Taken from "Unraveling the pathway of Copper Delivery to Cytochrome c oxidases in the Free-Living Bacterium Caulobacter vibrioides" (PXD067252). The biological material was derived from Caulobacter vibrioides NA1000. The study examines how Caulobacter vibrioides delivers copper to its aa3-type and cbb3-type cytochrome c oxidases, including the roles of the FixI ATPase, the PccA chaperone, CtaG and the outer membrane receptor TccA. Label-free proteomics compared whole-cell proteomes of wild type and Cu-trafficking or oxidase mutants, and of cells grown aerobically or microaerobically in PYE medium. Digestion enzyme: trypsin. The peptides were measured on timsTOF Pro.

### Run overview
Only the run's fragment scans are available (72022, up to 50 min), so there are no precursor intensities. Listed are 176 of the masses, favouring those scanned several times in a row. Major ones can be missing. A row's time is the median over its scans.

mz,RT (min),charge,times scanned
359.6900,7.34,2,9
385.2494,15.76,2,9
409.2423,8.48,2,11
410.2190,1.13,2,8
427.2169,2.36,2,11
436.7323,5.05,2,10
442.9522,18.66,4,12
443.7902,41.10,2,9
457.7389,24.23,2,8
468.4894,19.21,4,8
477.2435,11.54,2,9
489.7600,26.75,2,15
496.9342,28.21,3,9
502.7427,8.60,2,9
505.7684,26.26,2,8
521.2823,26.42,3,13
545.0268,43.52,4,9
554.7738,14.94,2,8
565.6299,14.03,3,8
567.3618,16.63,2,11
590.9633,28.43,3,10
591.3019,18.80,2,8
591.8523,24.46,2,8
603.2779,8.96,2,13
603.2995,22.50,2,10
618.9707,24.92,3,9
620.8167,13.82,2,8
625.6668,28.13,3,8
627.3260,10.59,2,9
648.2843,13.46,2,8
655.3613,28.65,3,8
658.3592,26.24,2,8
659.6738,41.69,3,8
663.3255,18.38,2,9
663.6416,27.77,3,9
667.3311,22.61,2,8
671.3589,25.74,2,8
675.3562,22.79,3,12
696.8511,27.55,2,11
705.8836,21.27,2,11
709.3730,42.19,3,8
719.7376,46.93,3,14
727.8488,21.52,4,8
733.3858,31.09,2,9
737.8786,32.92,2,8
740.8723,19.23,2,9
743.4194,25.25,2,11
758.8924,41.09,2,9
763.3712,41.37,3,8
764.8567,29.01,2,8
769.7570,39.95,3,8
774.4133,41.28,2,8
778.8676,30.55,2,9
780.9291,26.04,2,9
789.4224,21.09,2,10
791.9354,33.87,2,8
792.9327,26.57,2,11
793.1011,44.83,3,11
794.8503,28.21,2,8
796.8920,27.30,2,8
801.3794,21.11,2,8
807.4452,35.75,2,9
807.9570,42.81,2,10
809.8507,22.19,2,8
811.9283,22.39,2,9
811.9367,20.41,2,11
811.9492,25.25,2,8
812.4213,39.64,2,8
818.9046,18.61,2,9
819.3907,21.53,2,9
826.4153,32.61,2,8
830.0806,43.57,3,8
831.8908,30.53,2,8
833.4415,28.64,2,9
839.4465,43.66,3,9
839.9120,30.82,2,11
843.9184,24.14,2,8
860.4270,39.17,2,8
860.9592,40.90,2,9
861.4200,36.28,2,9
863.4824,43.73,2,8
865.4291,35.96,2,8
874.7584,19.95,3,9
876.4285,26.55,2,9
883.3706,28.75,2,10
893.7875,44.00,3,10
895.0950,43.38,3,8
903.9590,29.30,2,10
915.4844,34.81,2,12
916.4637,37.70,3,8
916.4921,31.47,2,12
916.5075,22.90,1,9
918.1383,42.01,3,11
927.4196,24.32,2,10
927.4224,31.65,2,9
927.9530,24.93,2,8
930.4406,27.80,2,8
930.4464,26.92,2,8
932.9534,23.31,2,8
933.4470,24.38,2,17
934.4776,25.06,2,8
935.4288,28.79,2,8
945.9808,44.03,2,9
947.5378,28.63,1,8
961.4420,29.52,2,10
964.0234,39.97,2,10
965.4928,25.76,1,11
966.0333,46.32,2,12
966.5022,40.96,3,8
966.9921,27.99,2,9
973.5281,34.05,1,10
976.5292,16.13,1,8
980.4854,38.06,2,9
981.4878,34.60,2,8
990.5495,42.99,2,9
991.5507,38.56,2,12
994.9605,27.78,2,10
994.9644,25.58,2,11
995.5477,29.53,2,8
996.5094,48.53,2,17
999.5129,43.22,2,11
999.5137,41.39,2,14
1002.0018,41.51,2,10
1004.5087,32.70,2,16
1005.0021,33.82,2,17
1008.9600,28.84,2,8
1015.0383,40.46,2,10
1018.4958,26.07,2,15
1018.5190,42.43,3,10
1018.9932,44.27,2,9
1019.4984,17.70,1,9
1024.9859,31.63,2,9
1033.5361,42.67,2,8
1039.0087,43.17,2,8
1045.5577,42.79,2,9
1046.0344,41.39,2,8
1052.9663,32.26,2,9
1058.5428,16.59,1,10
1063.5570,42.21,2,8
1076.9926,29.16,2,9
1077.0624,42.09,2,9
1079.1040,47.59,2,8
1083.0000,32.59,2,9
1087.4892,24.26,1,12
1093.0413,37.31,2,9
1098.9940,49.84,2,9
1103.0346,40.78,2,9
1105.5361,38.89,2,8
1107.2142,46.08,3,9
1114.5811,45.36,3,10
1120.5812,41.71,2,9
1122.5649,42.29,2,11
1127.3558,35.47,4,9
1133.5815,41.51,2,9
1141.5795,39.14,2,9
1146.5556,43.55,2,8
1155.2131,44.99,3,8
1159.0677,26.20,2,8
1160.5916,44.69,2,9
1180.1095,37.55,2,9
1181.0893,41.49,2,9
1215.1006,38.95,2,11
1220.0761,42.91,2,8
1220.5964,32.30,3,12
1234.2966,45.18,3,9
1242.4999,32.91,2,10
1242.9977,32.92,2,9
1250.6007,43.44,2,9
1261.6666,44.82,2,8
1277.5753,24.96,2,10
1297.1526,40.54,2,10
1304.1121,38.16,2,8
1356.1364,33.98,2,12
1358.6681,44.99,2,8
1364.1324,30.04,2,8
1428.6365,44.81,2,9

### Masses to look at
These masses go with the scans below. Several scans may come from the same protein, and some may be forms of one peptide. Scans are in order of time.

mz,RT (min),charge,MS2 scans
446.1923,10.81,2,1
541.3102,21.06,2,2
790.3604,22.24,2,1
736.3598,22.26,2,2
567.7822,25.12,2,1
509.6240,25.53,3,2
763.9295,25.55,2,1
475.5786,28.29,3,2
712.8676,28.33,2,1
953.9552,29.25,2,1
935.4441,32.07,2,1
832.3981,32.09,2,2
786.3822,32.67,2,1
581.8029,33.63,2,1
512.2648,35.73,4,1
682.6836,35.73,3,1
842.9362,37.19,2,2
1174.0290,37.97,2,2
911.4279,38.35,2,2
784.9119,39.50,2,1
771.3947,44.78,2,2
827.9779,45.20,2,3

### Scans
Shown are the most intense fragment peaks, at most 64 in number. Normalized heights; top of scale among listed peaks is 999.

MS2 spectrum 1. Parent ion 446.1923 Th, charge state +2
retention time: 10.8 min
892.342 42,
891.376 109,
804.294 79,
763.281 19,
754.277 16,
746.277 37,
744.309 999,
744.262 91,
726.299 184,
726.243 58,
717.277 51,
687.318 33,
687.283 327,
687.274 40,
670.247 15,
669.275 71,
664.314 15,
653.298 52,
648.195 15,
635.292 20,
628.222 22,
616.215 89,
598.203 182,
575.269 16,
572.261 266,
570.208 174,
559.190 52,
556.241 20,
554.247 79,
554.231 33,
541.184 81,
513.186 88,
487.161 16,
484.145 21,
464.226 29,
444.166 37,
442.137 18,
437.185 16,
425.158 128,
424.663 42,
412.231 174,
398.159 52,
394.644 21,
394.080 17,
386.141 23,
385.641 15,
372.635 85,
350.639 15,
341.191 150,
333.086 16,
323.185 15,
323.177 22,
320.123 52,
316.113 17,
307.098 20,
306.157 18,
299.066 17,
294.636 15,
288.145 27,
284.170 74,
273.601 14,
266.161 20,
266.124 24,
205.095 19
Proposed sequence: FGDC[Carbamidomethyl]AGHK
Assignment confidence: 0.99
Peak labels: y2 284.170, y3 341.191, y4 412.231, y5 572.261, y6 687.283, y7 744.309, b2 205.095, b3 320.123, y2-H2O 266.161, y6-H2O 669.275, y7-H2O 726.299, parent-H2O^2 437.185, parent 891.376, internal AGH 266.124, internal GDC[Carbamidomethyl] 333.086

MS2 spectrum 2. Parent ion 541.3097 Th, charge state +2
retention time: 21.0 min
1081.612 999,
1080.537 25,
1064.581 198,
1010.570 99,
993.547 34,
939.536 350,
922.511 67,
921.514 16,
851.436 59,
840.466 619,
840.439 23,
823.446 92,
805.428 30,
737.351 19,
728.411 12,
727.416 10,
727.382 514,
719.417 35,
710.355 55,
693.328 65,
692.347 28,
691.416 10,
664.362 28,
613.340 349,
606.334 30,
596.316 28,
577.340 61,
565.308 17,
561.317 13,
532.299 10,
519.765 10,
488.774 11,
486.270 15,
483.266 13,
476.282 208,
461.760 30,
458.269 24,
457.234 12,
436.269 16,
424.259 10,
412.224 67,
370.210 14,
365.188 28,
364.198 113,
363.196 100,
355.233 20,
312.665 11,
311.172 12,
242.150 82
Proposed sequence: AAVLNHLSTR
Assignment confidence: 0.99
Peak labels: y3 363.196, y4 476.282, y5 613.340, y6 727.382, y6^2 364.198, y7 840.466, y8 939.536, y9 1010.570, b3 242.150, b4 355.233, b6 606.334, b7 719.417, y4-H2O 458.269, y5-NH3 596.316, y6-NH3 710.355, y7-NH3 823.446, y7-NH3^2 412.224, y8-NH3 922.511, y8-NH3^2 461.760, y9-NH3 993.547, parent-H2O^2 532.299, parent 1081.612

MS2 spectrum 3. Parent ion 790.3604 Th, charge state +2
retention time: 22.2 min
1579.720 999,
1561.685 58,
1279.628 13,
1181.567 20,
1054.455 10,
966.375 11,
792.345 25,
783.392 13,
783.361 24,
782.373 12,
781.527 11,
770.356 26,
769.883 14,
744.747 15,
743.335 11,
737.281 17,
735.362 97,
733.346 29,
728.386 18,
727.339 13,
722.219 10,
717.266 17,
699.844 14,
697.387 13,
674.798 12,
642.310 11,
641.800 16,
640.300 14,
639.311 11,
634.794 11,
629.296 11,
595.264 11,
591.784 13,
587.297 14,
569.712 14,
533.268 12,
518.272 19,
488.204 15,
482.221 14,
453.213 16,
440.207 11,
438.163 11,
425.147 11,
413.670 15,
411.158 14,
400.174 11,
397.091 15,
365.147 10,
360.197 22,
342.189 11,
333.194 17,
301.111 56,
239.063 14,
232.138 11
Proposed sequence: NGEVDSDKPFMQGR
Assignment confidence: 0.90
Peak labels: y2 232.138, y3 360.197, y6 735.362, y9^2 533.268, y11 1279.628, y11^2 640.300, y13^2 733.346, b3 301.111, b7 717.266, b12^2 674.798, y3-H2O 342.189, parent 1579.720

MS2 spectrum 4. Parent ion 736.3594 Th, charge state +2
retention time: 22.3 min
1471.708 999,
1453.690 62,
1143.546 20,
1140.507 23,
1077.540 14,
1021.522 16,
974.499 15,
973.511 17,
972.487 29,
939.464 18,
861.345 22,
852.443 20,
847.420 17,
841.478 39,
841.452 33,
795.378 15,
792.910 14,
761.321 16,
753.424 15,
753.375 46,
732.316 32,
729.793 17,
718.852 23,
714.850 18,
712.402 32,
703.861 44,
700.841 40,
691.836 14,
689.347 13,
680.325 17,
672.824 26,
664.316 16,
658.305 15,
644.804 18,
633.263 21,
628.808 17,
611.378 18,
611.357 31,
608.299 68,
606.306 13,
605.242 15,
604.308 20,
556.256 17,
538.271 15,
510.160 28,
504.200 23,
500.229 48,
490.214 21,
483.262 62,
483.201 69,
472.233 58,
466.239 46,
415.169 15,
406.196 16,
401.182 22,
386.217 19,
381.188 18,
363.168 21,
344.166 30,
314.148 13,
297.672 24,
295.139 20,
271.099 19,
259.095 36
Proposed sequence: AGQGWMETKPGPGR
Assignment confidence: 0.99
Peak labels: y4 386.217, y5 483.262, y6 611.357, y7 712.402, y8 841.452, y9 972.487, y11^2 608.299, y13^2 700.841, b4 314.148, b5 500.229, b8 861.345, b11 1143.546, y5-NH3 466.239, y13-H2O^2 691.836, b5-NH3 483.201, a5 472.233, parent 1471.708

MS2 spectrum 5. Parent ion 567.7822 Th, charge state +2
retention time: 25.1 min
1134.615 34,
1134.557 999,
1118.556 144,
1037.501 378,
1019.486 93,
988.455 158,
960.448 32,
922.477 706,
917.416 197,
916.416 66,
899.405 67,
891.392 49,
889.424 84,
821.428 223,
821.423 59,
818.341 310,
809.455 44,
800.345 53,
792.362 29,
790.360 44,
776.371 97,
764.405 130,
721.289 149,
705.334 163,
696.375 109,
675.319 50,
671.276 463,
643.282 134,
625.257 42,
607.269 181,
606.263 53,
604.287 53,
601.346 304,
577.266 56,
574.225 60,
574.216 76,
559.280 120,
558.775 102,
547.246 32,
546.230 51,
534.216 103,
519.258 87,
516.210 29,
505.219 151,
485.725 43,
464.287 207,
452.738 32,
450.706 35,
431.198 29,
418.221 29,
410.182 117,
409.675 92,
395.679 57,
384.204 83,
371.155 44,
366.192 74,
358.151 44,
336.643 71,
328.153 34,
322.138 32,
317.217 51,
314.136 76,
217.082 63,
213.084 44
Proposed sequence: PDTGYHFVAK
Assignment confidence: 0.99
Peak labels: y3 317.217, y4 464.287, y5 601.346, y6 764.405, y7 821.428, y8 922.477, y9 1037.501, y9^2 519.258, b2 213.084, b3 314.136, b4 371.155, b5 534.216, b6 671.276, b7 818.341, b7^2 409.675, b8 917.416, b9 988.455, y8-H2O^2 452.738, y9-H2O 1019.486, b5-H2O 516.210, b7-H2O 800.345, b8-H2O 899.405, b9-H2O^2 485.725, a6 643.282, a9 960.448, parent-H2O^2 558.775, parent 1134.557, internal DT 217.082, internal TGY 322.138, internal GYH 358.151, internal HFV 384.204, internal GYHF 505.219, parent-H2O^2 13C 559.280

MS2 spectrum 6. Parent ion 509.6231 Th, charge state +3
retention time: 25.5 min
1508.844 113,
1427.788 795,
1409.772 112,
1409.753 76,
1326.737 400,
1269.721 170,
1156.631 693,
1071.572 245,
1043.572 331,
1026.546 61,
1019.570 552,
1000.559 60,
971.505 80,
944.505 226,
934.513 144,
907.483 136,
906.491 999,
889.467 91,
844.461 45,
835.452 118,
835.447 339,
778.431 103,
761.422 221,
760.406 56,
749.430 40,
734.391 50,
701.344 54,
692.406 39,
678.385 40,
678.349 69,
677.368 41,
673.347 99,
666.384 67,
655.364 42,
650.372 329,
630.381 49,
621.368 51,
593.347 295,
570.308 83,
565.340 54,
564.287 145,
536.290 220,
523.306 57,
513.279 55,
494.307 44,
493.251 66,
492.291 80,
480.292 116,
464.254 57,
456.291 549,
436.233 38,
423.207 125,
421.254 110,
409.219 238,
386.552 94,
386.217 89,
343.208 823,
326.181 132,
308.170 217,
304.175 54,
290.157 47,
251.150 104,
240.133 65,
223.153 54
Proposed sequence: VTGLHIAGQGHLPAR
Assignment confidence: 0.99
Peak labels: y3 343.208, y4 456.291, y5 593.347, y6 650.372, y7 778.431, y8 835.452, y9 906.491, y10 1019.570, y11 1156.631, y12 1269.721, y13 1326.737, y14 1427.788, b6 621.368, b7 692.406, b8 749.430, b10 934.513, b11 1071.572, b11^2 536.290, y3-NH3 326.181, y9-NH3 889.467, y11-NH3^2 570.308, y13-NH3^2 655.364, y14-H2O 1409.772, b3-H2O 240.133, a11 1043.572, internal LH-CO 223.153, internal LH 251.150, internal GLH 308.170, internal TGLH 409.219, internal GLHI 421.254, internal QGHL 436.233

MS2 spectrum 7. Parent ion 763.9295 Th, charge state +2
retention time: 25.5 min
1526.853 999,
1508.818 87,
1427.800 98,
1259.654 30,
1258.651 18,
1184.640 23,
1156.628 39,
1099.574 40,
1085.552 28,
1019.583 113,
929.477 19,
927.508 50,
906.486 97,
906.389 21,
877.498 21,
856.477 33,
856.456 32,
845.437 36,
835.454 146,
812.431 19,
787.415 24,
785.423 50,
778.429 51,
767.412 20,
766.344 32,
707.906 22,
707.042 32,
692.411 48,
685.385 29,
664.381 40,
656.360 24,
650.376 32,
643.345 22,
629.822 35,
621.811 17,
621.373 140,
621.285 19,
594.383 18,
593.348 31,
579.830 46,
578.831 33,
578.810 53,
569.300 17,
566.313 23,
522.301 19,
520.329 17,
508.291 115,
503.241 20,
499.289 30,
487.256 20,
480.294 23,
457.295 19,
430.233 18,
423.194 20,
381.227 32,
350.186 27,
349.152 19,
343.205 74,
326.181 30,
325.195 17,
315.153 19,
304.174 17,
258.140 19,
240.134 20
Same neutral mass as scan 6, at another charge and at about the same time. Recurring here: that scan's y5, y6, y7, y8, y9, y10, y11 and y14.
Proposed sequence: VTGLHIAGQGHLPAR
Assignment confidence: 0.99
Peak labels: y3 343.205, y5 593.348, y6 650.376, y7 778.429, y8 835.454, y9 906.486, y10 1019.583, y11 1156.628, y11^2 578.831, y14 1427.800, b3 258.140, b5 508.291, b6 621.373, b7 692.411, b9 877.498, b12 1184.640, y3-NH3 326.181, b3-H2O 240.134, a5 480.294, parent 1526.853

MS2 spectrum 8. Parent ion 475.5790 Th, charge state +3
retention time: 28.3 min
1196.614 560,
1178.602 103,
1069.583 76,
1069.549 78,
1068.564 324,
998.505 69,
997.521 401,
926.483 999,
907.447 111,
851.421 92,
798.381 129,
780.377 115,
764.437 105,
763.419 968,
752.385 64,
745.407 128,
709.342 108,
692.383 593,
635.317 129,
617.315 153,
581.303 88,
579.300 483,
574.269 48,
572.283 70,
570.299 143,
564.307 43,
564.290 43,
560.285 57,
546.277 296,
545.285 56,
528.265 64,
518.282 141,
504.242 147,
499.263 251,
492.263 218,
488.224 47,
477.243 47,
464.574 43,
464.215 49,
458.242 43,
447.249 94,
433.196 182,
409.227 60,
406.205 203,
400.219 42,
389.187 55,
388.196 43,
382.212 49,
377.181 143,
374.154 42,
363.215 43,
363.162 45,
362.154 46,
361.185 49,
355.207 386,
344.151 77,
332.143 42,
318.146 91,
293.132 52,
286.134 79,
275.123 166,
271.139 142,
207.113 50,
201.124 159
Proposed sequence: DLGAAAYAISHHAK
Assignment confidence: 0.99
Peak labels: y3 355.207, y4 492.263, y5 579.300, y6 692.383, y7 763.419, y7^2 382.212, y8 926.483, y9 997.521, y9^2 499.263, y10 1068.564, y11^2 570.299, y12 1196.614, y7-H2O 745.407, y12-H2O 1178.602, a2 201.124, internal GAAA 271.139, internal HH 275.123, internal SHH 362.154, internal AAAY 377.181, internal SHHA 433.196

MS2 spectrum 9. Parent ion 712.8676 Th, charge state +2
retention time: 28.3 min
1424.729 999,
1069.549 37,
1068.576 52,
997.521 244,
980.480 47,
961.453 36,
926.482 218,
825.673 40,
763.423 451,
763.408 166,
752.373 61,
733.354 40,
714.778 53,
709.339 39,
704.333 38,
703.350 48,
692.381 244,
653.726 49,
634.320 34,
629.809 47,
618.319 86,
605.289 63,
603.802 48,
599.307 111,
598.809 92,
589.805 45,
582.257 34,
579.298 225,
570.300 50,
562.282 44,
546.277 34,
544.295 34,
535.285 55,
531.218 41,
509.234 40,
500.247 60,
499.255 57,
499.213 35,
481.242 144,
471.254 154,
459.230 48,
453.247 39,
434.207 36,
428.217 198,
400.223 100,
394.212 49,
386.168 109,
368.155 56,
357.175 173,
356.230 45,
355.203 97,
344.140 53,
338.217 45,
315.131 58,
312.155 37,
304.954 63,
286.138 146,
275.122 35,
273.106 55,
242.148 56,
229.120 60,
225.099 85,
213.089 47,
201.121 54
The same neutral mass as scan 8, at another charge and at about the same time. Shared peaks include that scan's y3, y5, y6, y7, y8, y9, y10 and y11^2.
Proposed sequence: DLGAAAYAISHHAK
Assignment confidence: 0.99
Peak labels: y3 355.203, y5 579.298, y6 692.381, y7 763.423, y8 926.482, y9 997.521, y10 1068.576, y11^2 570.300, y12^2 598.809, b2 229.120, b3 286.138, b4 357.175, b5 428.217, b6 499.255, b8 733.354, y5-NH3 562.282, y9-NH3 980.480, y12-H2O^2 589.805, b6-H2O 481.242, a2 201.121, a6 471.254, parent 1424.729, internal SH 225.099, internal LGA 242.148, y12^2 13C 599.307

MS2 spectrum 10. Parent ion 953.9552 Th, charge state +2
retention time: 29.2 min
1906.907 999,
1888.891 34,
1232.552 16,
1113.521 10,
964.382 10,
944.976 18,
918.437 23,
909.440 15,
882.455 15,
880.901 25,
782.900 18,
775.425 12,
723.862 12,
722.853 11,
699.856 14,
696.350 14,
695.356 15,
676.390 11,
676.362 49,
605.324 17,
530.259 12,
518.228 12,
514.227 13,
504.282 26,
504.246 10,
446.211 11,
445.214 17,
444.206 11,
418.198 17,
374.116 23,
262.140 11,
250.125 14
Proposed sequence: APFESGVC[Carbamidomethyl]FHVATNKDK
Assignment confidence: 0.90
Peak labels: y2 262.140, y4 504.282, y5 605.324, y6 676.362, y7 775.425, y16^2 918.437, b4 445.214, b16^2 880.901, y13-H2O^2 722.853, y16-H2O^2 909.440, b5-H2O 514.227, parent 1906.907

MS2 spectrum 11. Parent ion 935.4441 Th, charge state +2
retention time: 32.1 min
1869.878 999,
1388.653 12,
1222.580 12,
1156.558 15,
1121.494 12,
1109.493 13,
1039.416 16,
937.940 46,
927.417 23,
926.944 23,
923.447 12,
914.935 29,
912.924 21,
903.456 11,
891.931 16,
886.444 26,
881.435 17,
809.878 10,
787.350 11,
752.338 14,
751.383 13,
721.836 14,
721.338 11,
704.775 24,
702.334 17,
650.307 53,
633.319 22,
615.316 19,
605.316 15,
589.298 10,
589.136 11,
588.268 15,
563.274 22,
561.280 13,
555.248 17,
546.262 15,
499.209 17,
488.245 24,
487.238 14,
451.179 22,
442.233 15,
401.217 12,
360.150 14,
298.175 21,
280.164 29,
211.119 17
Proposed sequence: SPIMGFSYTHVSGTGGSGK
Assignment confidence: 0.90
Peak labels: y7 563.274, y8 650.307, y10 886.444, y15^2 721.338, y18^2 891.931, b3 298.175, b6 633.319, b10 1121.494, y6-H2O 488.245, y7-NH3 546.262, b3-H2O 280.164, b7-H2O 702.334, parent-NH3^2 926.944, parent 1869.878, y15^2 13C 721.836

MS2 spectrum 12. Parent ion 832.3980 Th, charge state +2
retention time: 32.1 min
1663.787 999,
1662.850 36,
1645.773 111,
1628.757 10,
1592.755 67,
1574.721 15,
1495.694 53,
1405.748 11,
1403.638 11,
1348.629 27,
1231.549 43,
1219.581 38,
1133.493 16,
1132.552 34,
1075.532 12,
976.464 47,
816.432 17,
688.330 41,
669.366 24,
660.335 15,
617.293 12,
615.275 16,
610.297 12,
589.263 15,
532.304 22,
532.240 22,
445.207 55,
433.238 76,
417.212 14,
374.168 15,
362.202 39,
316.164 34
Compared with scan 10, the neutral mass is about 243.11 Da lighter. The peaks in common include scan 10's b4. Moved by the same mass: scan 10's y5 to 362.202 (y3 here), y6 to 433.238 (y4 here), y7 to 532.304 (y5 here).
Proposed sequence: APFESGVC[Carbamidomethyl]FHVATNK
Assignment confidence: 0.99
Peak labels: y3 362.202, y4 433.238, y5 532.304, y6 669.366, y7 816.432, y8 976.464, y9 1075.532, y10 1132.552, y11 1219.581, y11^2 610.297, y12 1348.629, y13 1495.694, y14 1592.755, b3 316.164, b4 445.207, b5 532.240, b6 589.263, b7 688.330, b11 1231.549, b13 1403.638, a4 417.212, a7 660.335, parent 1663.787, internal PFE 374.168, internal PFESGV 617.293

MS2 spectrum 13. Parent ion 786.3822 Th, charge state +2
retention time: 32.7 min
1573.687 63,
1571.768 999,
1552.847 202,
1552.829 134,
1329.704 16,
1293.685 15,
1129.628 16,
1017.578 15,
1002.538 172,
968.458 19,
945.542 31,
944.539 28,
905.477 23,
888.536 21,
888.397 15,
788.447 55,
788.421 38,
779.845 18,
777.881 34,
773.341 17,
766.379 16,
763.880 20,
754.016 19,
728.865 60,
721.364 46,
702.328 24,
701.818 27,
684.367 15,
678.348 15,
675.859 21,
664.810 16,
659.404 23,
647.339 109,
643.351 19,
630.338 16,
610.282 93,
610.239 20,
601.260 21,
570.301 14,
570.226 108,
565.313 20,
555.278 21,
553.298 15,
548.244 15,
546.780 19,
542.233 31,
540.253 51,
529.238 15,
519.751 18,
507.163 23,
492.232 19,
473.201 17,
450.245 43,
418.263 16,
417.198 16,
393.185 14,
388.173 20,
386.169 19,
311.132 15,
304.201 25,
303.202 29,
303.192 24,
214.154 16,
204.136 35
Proposed sequence: DYPGHPLAGVDFQR
Assignment confidence: 0.99
Peak labels: y3 450.245, y6 721.364, y8 905.477, y9 1002.538, y10^2 570.301, y12 1293.685, y12^2 647.339, y13^2 728.865, b5 570.226, y4-NH3 548.244, b8-H2O^2 417.198, a5 542.233, parent-NH3^2 777.881, parent 1571.768, internal PLAGVD 553.298
Another precursor seems to contribute: QIAENAGVEGSIVVGK (2+), giving y2 204.136, y3 303.202, y7 659.404, y8 788.447, y10 944.539, y12 1129.628, y14 1329.704

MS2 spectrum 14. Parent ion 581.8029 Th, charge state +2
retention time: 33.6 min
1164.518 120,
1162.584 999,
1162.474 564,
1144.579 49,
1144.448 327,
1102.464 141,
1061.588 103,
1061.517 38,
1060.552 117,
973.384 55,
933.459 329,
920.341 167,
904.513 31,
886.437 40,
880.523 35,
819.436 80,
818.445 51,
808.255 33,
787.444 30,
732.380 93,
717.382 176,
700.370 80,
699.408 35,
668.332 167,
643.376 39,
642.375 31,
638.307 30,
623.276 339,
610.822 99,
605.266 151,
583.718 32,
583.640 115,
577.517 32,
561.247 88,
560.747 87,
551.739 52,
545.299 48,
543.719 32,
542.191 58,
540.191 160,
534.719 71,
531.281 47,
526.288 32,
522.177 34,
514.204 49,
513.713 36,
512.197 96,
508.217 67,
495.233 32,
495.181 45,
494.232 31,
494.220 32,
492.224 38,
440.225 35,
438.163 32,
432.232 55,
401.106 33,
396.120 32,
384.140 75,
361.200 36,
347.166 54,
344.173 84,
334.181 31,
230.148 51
Proposed sequence: TKDTWGLWR
Assignment confidence: 0.90
Peak labels: y2 361.200, y5 717.382, y6 818.445, y7 933.459, y8^2 531.281, b2 230.148, y2-NH3 344.173, y5-NH3 700.370

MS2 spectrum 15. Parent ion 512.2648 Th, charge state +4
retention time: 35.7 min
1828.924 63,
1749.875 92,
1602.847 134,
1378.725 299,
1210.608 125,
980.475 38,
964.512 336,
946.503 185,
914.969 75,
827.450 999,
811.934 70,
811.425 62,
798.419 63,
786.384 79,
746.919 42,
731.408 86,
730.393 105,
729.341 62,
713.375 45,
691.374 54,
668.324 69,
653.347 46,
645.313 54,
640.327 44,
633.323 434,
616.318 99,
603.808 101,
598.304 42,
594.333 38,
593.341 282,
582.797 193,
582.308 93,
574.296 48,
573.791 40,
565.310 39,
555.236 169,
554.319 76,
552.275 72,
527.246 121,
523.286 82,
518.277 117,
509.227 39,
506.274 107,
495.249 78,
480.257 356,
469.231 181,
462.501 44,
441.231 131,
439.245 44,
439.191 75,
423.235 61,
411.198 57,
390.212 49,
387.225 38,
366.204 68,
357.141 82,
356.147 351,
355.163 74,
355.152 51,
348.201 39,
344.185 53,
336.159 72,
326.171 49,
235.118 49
Proposed sequence: AGAPEEILTEAHPHIGTFR
Assignment confidence: 0.99
Peak labels: y3 423.235, y4 480.257, y5 593.341, y6 730.393, y7 827.450, y8 964.512, y9^2 518.277, y10^2 582.797, y11^2 633.323, y12 1378.725, y15 1749.875, y16^3 616.318, b6 555.236, b7 668.324, y6-NH3 713.375, y8-H2O 946.503, y10-H2O^2 573.791, y14-H2O 1602.847, y16-H2O 1828.924, y16-H2O^2 914.969, a6 527.246, a7 640.327, internal HP 235.118, internal PHI 348.201, internal GAPE 355.163, internal PEE 356.147, internal TEAH 439.191, internal PEEI 469.231, internal PHIGT 506.274, internal PEEIL 582.308, y10-H2O^2 13C 574.296

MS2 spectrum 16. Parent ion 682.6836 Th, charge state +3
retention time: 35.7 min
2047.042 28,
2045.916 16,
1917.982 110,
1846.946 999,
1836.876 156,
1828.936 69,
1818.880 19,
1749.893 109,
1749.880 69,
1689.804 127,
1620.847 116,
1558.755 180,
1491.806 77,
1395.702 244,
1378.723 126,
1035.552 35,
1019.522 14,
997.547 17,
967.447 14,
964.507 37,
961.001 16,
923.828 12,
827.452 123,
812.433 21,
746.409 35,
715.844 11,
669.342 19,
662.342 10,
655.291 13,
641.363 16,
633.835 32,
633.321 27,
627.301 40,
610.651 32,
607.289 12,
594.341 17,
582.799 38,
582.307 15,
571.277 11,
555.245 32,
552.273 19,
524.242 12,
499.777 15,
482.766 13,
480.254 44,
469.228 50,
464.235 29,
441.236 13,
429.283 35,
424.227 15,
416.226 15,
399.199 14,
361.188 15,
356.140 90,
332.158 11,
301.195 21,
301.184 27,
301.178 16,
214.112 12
The same neutral mass as scan 15, at another charge and at about the same time. Shared peaks include scan 15's b6, y4, y7, y8, y10^2, y11^2, y12 and y15.
Proposed sequence: AGAPEEILTEAHPHIGTFR
Assignment confidence: 0.99
Peak labels: y4 480.254, y7 827.452, y8 964.507, y9 1035.552, y10^2 582.799, y11^2 633.321, y12 1378.723, y13 1491.806, y13^2 746.409, y14 1620.847, y15 1749.893, y16 1846.946, y17 1917.982, b6 555.245, y16-H2O 1828.936, internal PEEI 469.228

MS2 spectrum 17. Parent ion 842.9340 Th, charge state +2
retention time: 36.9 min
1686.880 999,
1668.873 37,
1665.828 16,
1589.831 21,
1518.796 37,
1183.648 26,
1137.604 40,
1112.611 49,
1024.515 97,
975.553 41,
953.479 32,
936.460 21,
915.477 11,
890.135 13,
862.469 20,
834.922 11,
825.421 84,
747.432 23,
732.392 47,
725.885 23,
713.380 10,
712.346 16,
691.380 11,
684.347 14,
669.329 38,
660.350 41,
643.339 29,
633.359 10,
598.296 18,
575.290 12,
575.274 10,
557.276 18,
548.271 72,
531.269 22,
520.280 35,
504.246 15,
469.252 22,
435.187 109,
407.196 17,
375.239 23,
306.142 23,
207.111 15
Proposed sequence: SFAEIIAQGVAEHNAK
Assignment confidence: 0.99
Peak labels: y4 469.252, y5 598.296, y6 669.329, y8 825.421, y9 953.479, y10 1024.515, y11 1137.604, y14^2 725.885, b3 306.142, b4 435.187, b5 548.271, b7 732.392, y9-NH3 936.460, y10-NH3^2 504.246, b6-H2O 643.339, a2 207.111

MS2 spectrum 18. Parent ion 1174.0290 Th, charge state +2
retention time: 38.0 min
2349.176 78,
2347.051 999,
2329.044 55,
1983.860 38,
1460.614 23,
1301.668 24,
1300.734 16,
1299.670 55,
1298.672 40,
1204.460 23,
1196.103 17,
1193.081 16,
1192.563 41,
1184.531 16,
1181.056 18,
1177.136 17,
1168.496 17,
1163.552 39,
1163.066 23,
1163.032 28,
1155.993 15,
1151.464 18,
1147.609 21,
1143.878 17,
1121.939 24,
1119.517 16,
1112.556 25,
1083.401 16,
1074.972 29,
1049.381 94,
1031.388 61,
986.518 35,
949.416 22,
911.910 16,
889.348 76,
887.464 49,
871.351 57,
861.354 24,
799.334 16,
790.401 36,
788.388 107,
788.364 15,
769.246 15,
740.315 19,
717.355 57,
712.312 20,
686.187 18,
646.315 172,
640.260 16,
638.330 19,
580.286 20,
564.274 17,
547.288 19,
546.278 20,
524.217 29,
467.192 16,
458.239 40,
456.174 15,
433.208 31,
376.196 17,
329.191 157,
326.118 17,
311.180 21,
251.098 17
Proposed sequence: TVYSFC[Carbamidomethyl]MC[Carbamidomethyl]PGGTVVAATSEPGR
Assignment confidence: 0.90
Peak labels: y3 329.191, y4 458.239, y6 646.315, y7 717.355, y8 788.388, y9 887.464, y10 986.518, y14 1298.672, y19 1983.860, b7 889.348, b8 1049.381, b13 1460.614, y3-H2O 311.180, b4-H2O 433.208, b5-H2O 580.286, b6-H2O 740.315, b7-H2O 871.351, b8-H2O 1031.388, parent 2347.051, y14 13C 1299.670

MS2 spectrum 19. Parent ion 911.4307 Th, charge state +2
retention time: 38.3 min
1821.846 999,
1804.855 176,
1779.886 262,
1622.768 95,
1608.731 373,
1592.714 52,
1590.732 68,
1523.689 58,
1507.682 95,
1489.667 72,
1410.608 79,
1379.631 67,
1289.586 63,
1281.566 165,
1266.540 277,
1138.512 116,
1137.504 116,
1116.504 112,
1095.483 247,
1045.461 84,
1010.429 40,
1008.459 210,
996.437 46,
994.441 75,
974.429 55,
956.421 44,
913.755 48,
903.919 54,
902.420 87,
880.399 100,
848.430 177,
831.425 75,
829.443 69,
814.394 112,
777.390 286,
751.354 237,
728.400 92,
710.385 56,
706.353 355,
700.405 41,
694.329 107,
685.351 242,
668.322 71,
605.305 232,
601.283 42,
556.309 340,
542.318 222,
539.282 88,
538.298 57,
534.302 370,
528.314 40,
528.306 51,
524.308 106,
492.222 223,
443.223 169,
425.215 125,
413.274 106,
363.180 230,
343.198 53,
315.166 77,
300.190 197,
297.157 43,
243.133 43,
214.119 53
Proposed sequence: NVTQLEEC[Carbamidomethyl]AATLEGMR
Assignment confidence: 0.99
Peak labels: y3 363.180, y4 492.222, y5 605.305, y6 706.353, y7 777.390, y8 848.430, y9 1008.459, y10 1137.504, y11 1266.540, y12 1379.631, y13 1507.682, y14 1608.731, b2 214.119, b3 315.166, b4 443.223, b5 556.309, b6 685.351, b7 814.394, b8 974.429, b9 1045.461, b10 1116.504, y13-H2O 1489.667, y14-H2O 1590.732, b3-H2O 297.157, b4-H2O 425.215, b5-H2O 538.298, b5-NH3 539.282, b6-NH3 668.322, b8-H2O 956.421, a5 528.314, parent-H2O^2 902.420, parent 1821.846, internal LE 243.133, internal TQL 343.198, y10 13C 1138.512
Another precursor seems to contribute: TVVLEWTNEGC[Carbamidomethyl]PYVR (2+), giving b3 300.190, b4 413.274, y4 534.302, b5 542.318, y5 694.329, b6 728.400, y6 751.354, b7 829.443, y7 880.399, y8 994.441, y9 1095.483, y10 1281.566, b11 1289.586, y11 1410.608, y12 1523.689, y13 1622.768

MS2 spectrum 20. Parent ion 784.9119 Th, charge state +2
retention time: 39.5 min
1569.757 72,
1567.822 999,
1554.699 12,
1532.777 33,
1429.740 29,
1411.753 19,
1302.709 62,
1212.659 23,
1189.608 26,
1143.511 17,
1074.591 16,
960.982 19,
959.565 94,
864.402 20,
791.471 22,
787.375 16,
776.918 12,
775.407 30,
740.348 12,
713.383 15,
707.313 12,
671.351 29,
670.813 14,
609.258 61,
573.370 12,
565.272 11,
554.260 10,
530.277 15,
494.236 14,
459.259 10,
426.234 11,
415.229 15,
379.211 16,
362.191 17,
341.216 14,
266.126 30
Proposed sequence: no confident match
Seems to contain ions of: HQLDDPAFAALLTR (2+), giving b2 266.126, b3 379.211, b4 494.236, y5 573.370, y9 959.565, y10 1074.591, y12 1302.709

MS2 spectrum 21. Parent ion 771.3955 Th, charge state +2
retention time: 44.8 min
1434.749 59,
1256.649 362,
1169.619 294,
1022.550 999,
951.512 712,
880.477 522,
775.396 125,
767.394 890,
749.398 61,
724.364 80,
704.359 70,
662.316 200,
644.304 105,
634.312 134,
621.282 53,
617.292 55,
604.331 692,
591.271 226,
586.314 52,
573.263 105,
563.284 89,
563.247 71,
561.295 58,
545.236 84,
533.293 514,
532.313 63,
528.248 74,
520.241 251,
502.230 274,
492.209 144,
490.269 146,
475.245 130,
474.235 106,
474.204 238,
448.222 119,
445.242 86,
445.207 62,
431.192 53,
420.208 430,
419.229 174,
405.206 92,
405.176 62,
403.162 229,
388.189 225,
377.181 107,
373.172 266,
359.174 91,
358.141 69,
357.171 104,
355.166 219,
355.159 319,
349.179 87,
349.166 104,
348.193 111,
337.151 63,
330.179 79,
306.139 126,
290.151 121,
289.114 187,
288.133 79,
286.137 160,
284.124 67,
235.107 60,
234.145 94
Proposed sequence: ADVSFAALYALADSK
Assignment confidence: 0.99
Peak labels: y2 234.145, y3 349.166, y4 420.208, y5 533.293, y6 604.331, y7 767.394, y8 880.477, y9 951.512, y10 1022.550, y11 1169.619, y12 1256.649, b3 286.137, b4 373.172, b5 520.241, b6 591.271, b7 662.316, b8 775.396, y6-H2O 586.314, b4-H2O 355.159, b5-H2O 502.230, b6-H2O 573.263, b7-H2O 644.304, a6 563.284, internal SF 235.107, internal FAA 290.151, internal ALY 348.193, internal SFAA 377.181, internal AALY 419.229

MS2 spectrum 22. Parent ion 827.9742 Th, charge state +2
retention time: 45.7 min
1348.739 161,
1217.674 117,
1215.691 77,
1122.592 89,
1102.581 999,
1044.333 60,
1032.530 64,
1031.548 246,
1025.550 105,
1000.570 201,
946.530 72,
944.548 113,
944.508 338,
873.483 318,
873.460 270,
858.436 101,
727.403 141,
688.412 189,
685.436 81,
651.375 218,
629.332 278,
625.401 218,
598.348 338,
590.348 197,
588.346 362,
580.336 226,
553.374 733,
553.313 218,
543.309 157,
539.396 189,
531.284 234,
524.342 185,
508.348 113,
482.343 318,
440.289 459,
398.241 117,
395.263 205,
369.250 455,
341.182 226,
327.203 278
Proposed sequence: AALIAIASAEGVLASAAR
Assignment confidence: 0.90
Peak labels: y6 588.346, y9 873.483, y10 944.508, y11 1031.548, y12 1102.581, y13 1215.691, b4 369.250, b5 440.289, b6 553.374, y8-NH3 727.403

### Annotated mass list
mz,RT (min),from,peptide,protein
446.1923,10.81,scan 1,FGDC[Carbamidomethyl]AGHK,FAD-dependent dehydrogenase (A0A0H3C7H0)
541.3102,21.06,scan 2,AAVLNHLSTR,HTH tetR-type domain-containing protein (A0A0H3C4W5)
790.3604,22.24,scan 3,NGEVDSDKPFMQGR,"Alpha-1,2-mannosidase (A0A0H3C749)"
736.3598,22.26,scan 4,AGQGWMETKPGPGR,"Alpha-1,2-mannosidase (A0A0H3C749)"
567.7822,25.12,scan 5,PDTGYHFVAK,FAD-dependent dehydrogenase (A0A0H3C7H0)
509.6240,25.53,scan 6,VTGLHIAGQGHLPAR,FAD-dependent dehydrogenase (A0A0H3C7H0)
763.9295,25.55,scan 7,VTGLHIAGQGHLPAR,FAD-dependent dehydrogenase (A0A0H3C7H0)
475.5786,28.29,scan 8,DLGAAAYAISHHAK,FAD-dependent dehydrogenase (A0A0H3C7H0)
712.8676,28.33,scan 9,DLGAAAYAISHHAK,FAD-dependent dehydrogenase (A0A0H3C7H0)
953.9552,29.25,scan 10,APFESGVC[Carbamidomethyl]FHVATNKDK,Lipoprotein (A0A0H3C865)
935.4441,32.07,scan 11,SPIMGFSYTHVSGTGGSGK,"Alpha-1,2-mannosidase (A0A0H3C749)"
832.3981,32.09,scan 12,APFESGVC[Carbamidomethyl]FHVATNK,Lipoprotein (A0A0H3C865)
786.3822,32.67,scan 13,DYPGHPLAGVDFQR,FAD-dependent dehydrogenase (A0A0H3C7H0)
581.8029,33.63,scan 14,TKDTWGLWR,FAD-dependent dehydrogenase (A0A0H3C7H0)
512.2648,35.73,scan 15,AGAPEEILTEAHPHIGTFR,FAD-dependent dehydrogenase (A0A0H3C7H0)
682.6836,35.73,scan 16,AGAPEEILTEAHPHIGTFR,FAD-dependent dehydrogenase (A0A0H3C7H0)
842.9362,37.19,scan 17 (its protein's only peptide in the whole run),SFAEIIAQGVAEHNAK,parD3 (rests on one peptide)
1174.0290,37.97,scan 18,TVYSFC[Carbamidomethyl]MC[Carbamidomethyl]PGGTVVAATSEPGR,FAD-dependent dehydrogenase (A0A0H3C7H0)
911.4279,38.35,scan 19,NVTQLEEC[Carbamidomethyl]AATLEGMR,Lipoprotein (A0A0H3C865)
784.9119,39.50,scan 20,unknown,-
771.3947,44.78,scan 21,ADVSFAALYALADSK,HTH tetR-type domain-containing protein (A0A0H3C4W5)
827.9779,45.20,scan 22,AALIAIASAEGVLASAAR,HTH tetR-type domain-containing protein (A0A0H3C4W5)

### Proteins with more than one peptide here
- Scans 1, 5, 6, 7, 8, 9, 13, 14, 15, 16 and 18: 8 peptides of FAD-dependent dehydrogenase (CCNA_01490, A0A0H3C7H0). These scans cover residues 81-90, 136-144, 190-208, 248-262, 309-330, 334-355 and 384-397 of its 546 residues.
- Scans 2, 21 and 22: 3 peptides of HTH tetR-type domain-containing protein (CCNA_00529, A0A0H3C4W5). These scans cover residues 34-58 and 94-111 of its 178 residues.
- Scans 3, 4 and 11: 3 peptides of Alpha-1,2-mannosidase (CCNA_00567, A0A0H3C749). These scans cover residues 84-102, 236-249 and 466-479 of its 770 residues.
- Scans 10, 12 and 19: 3 peptides of Lipoprotein (CCNA_01534, A0A0H3C865). These scans cover residues 27-43 and 53-68 of its 132 residues.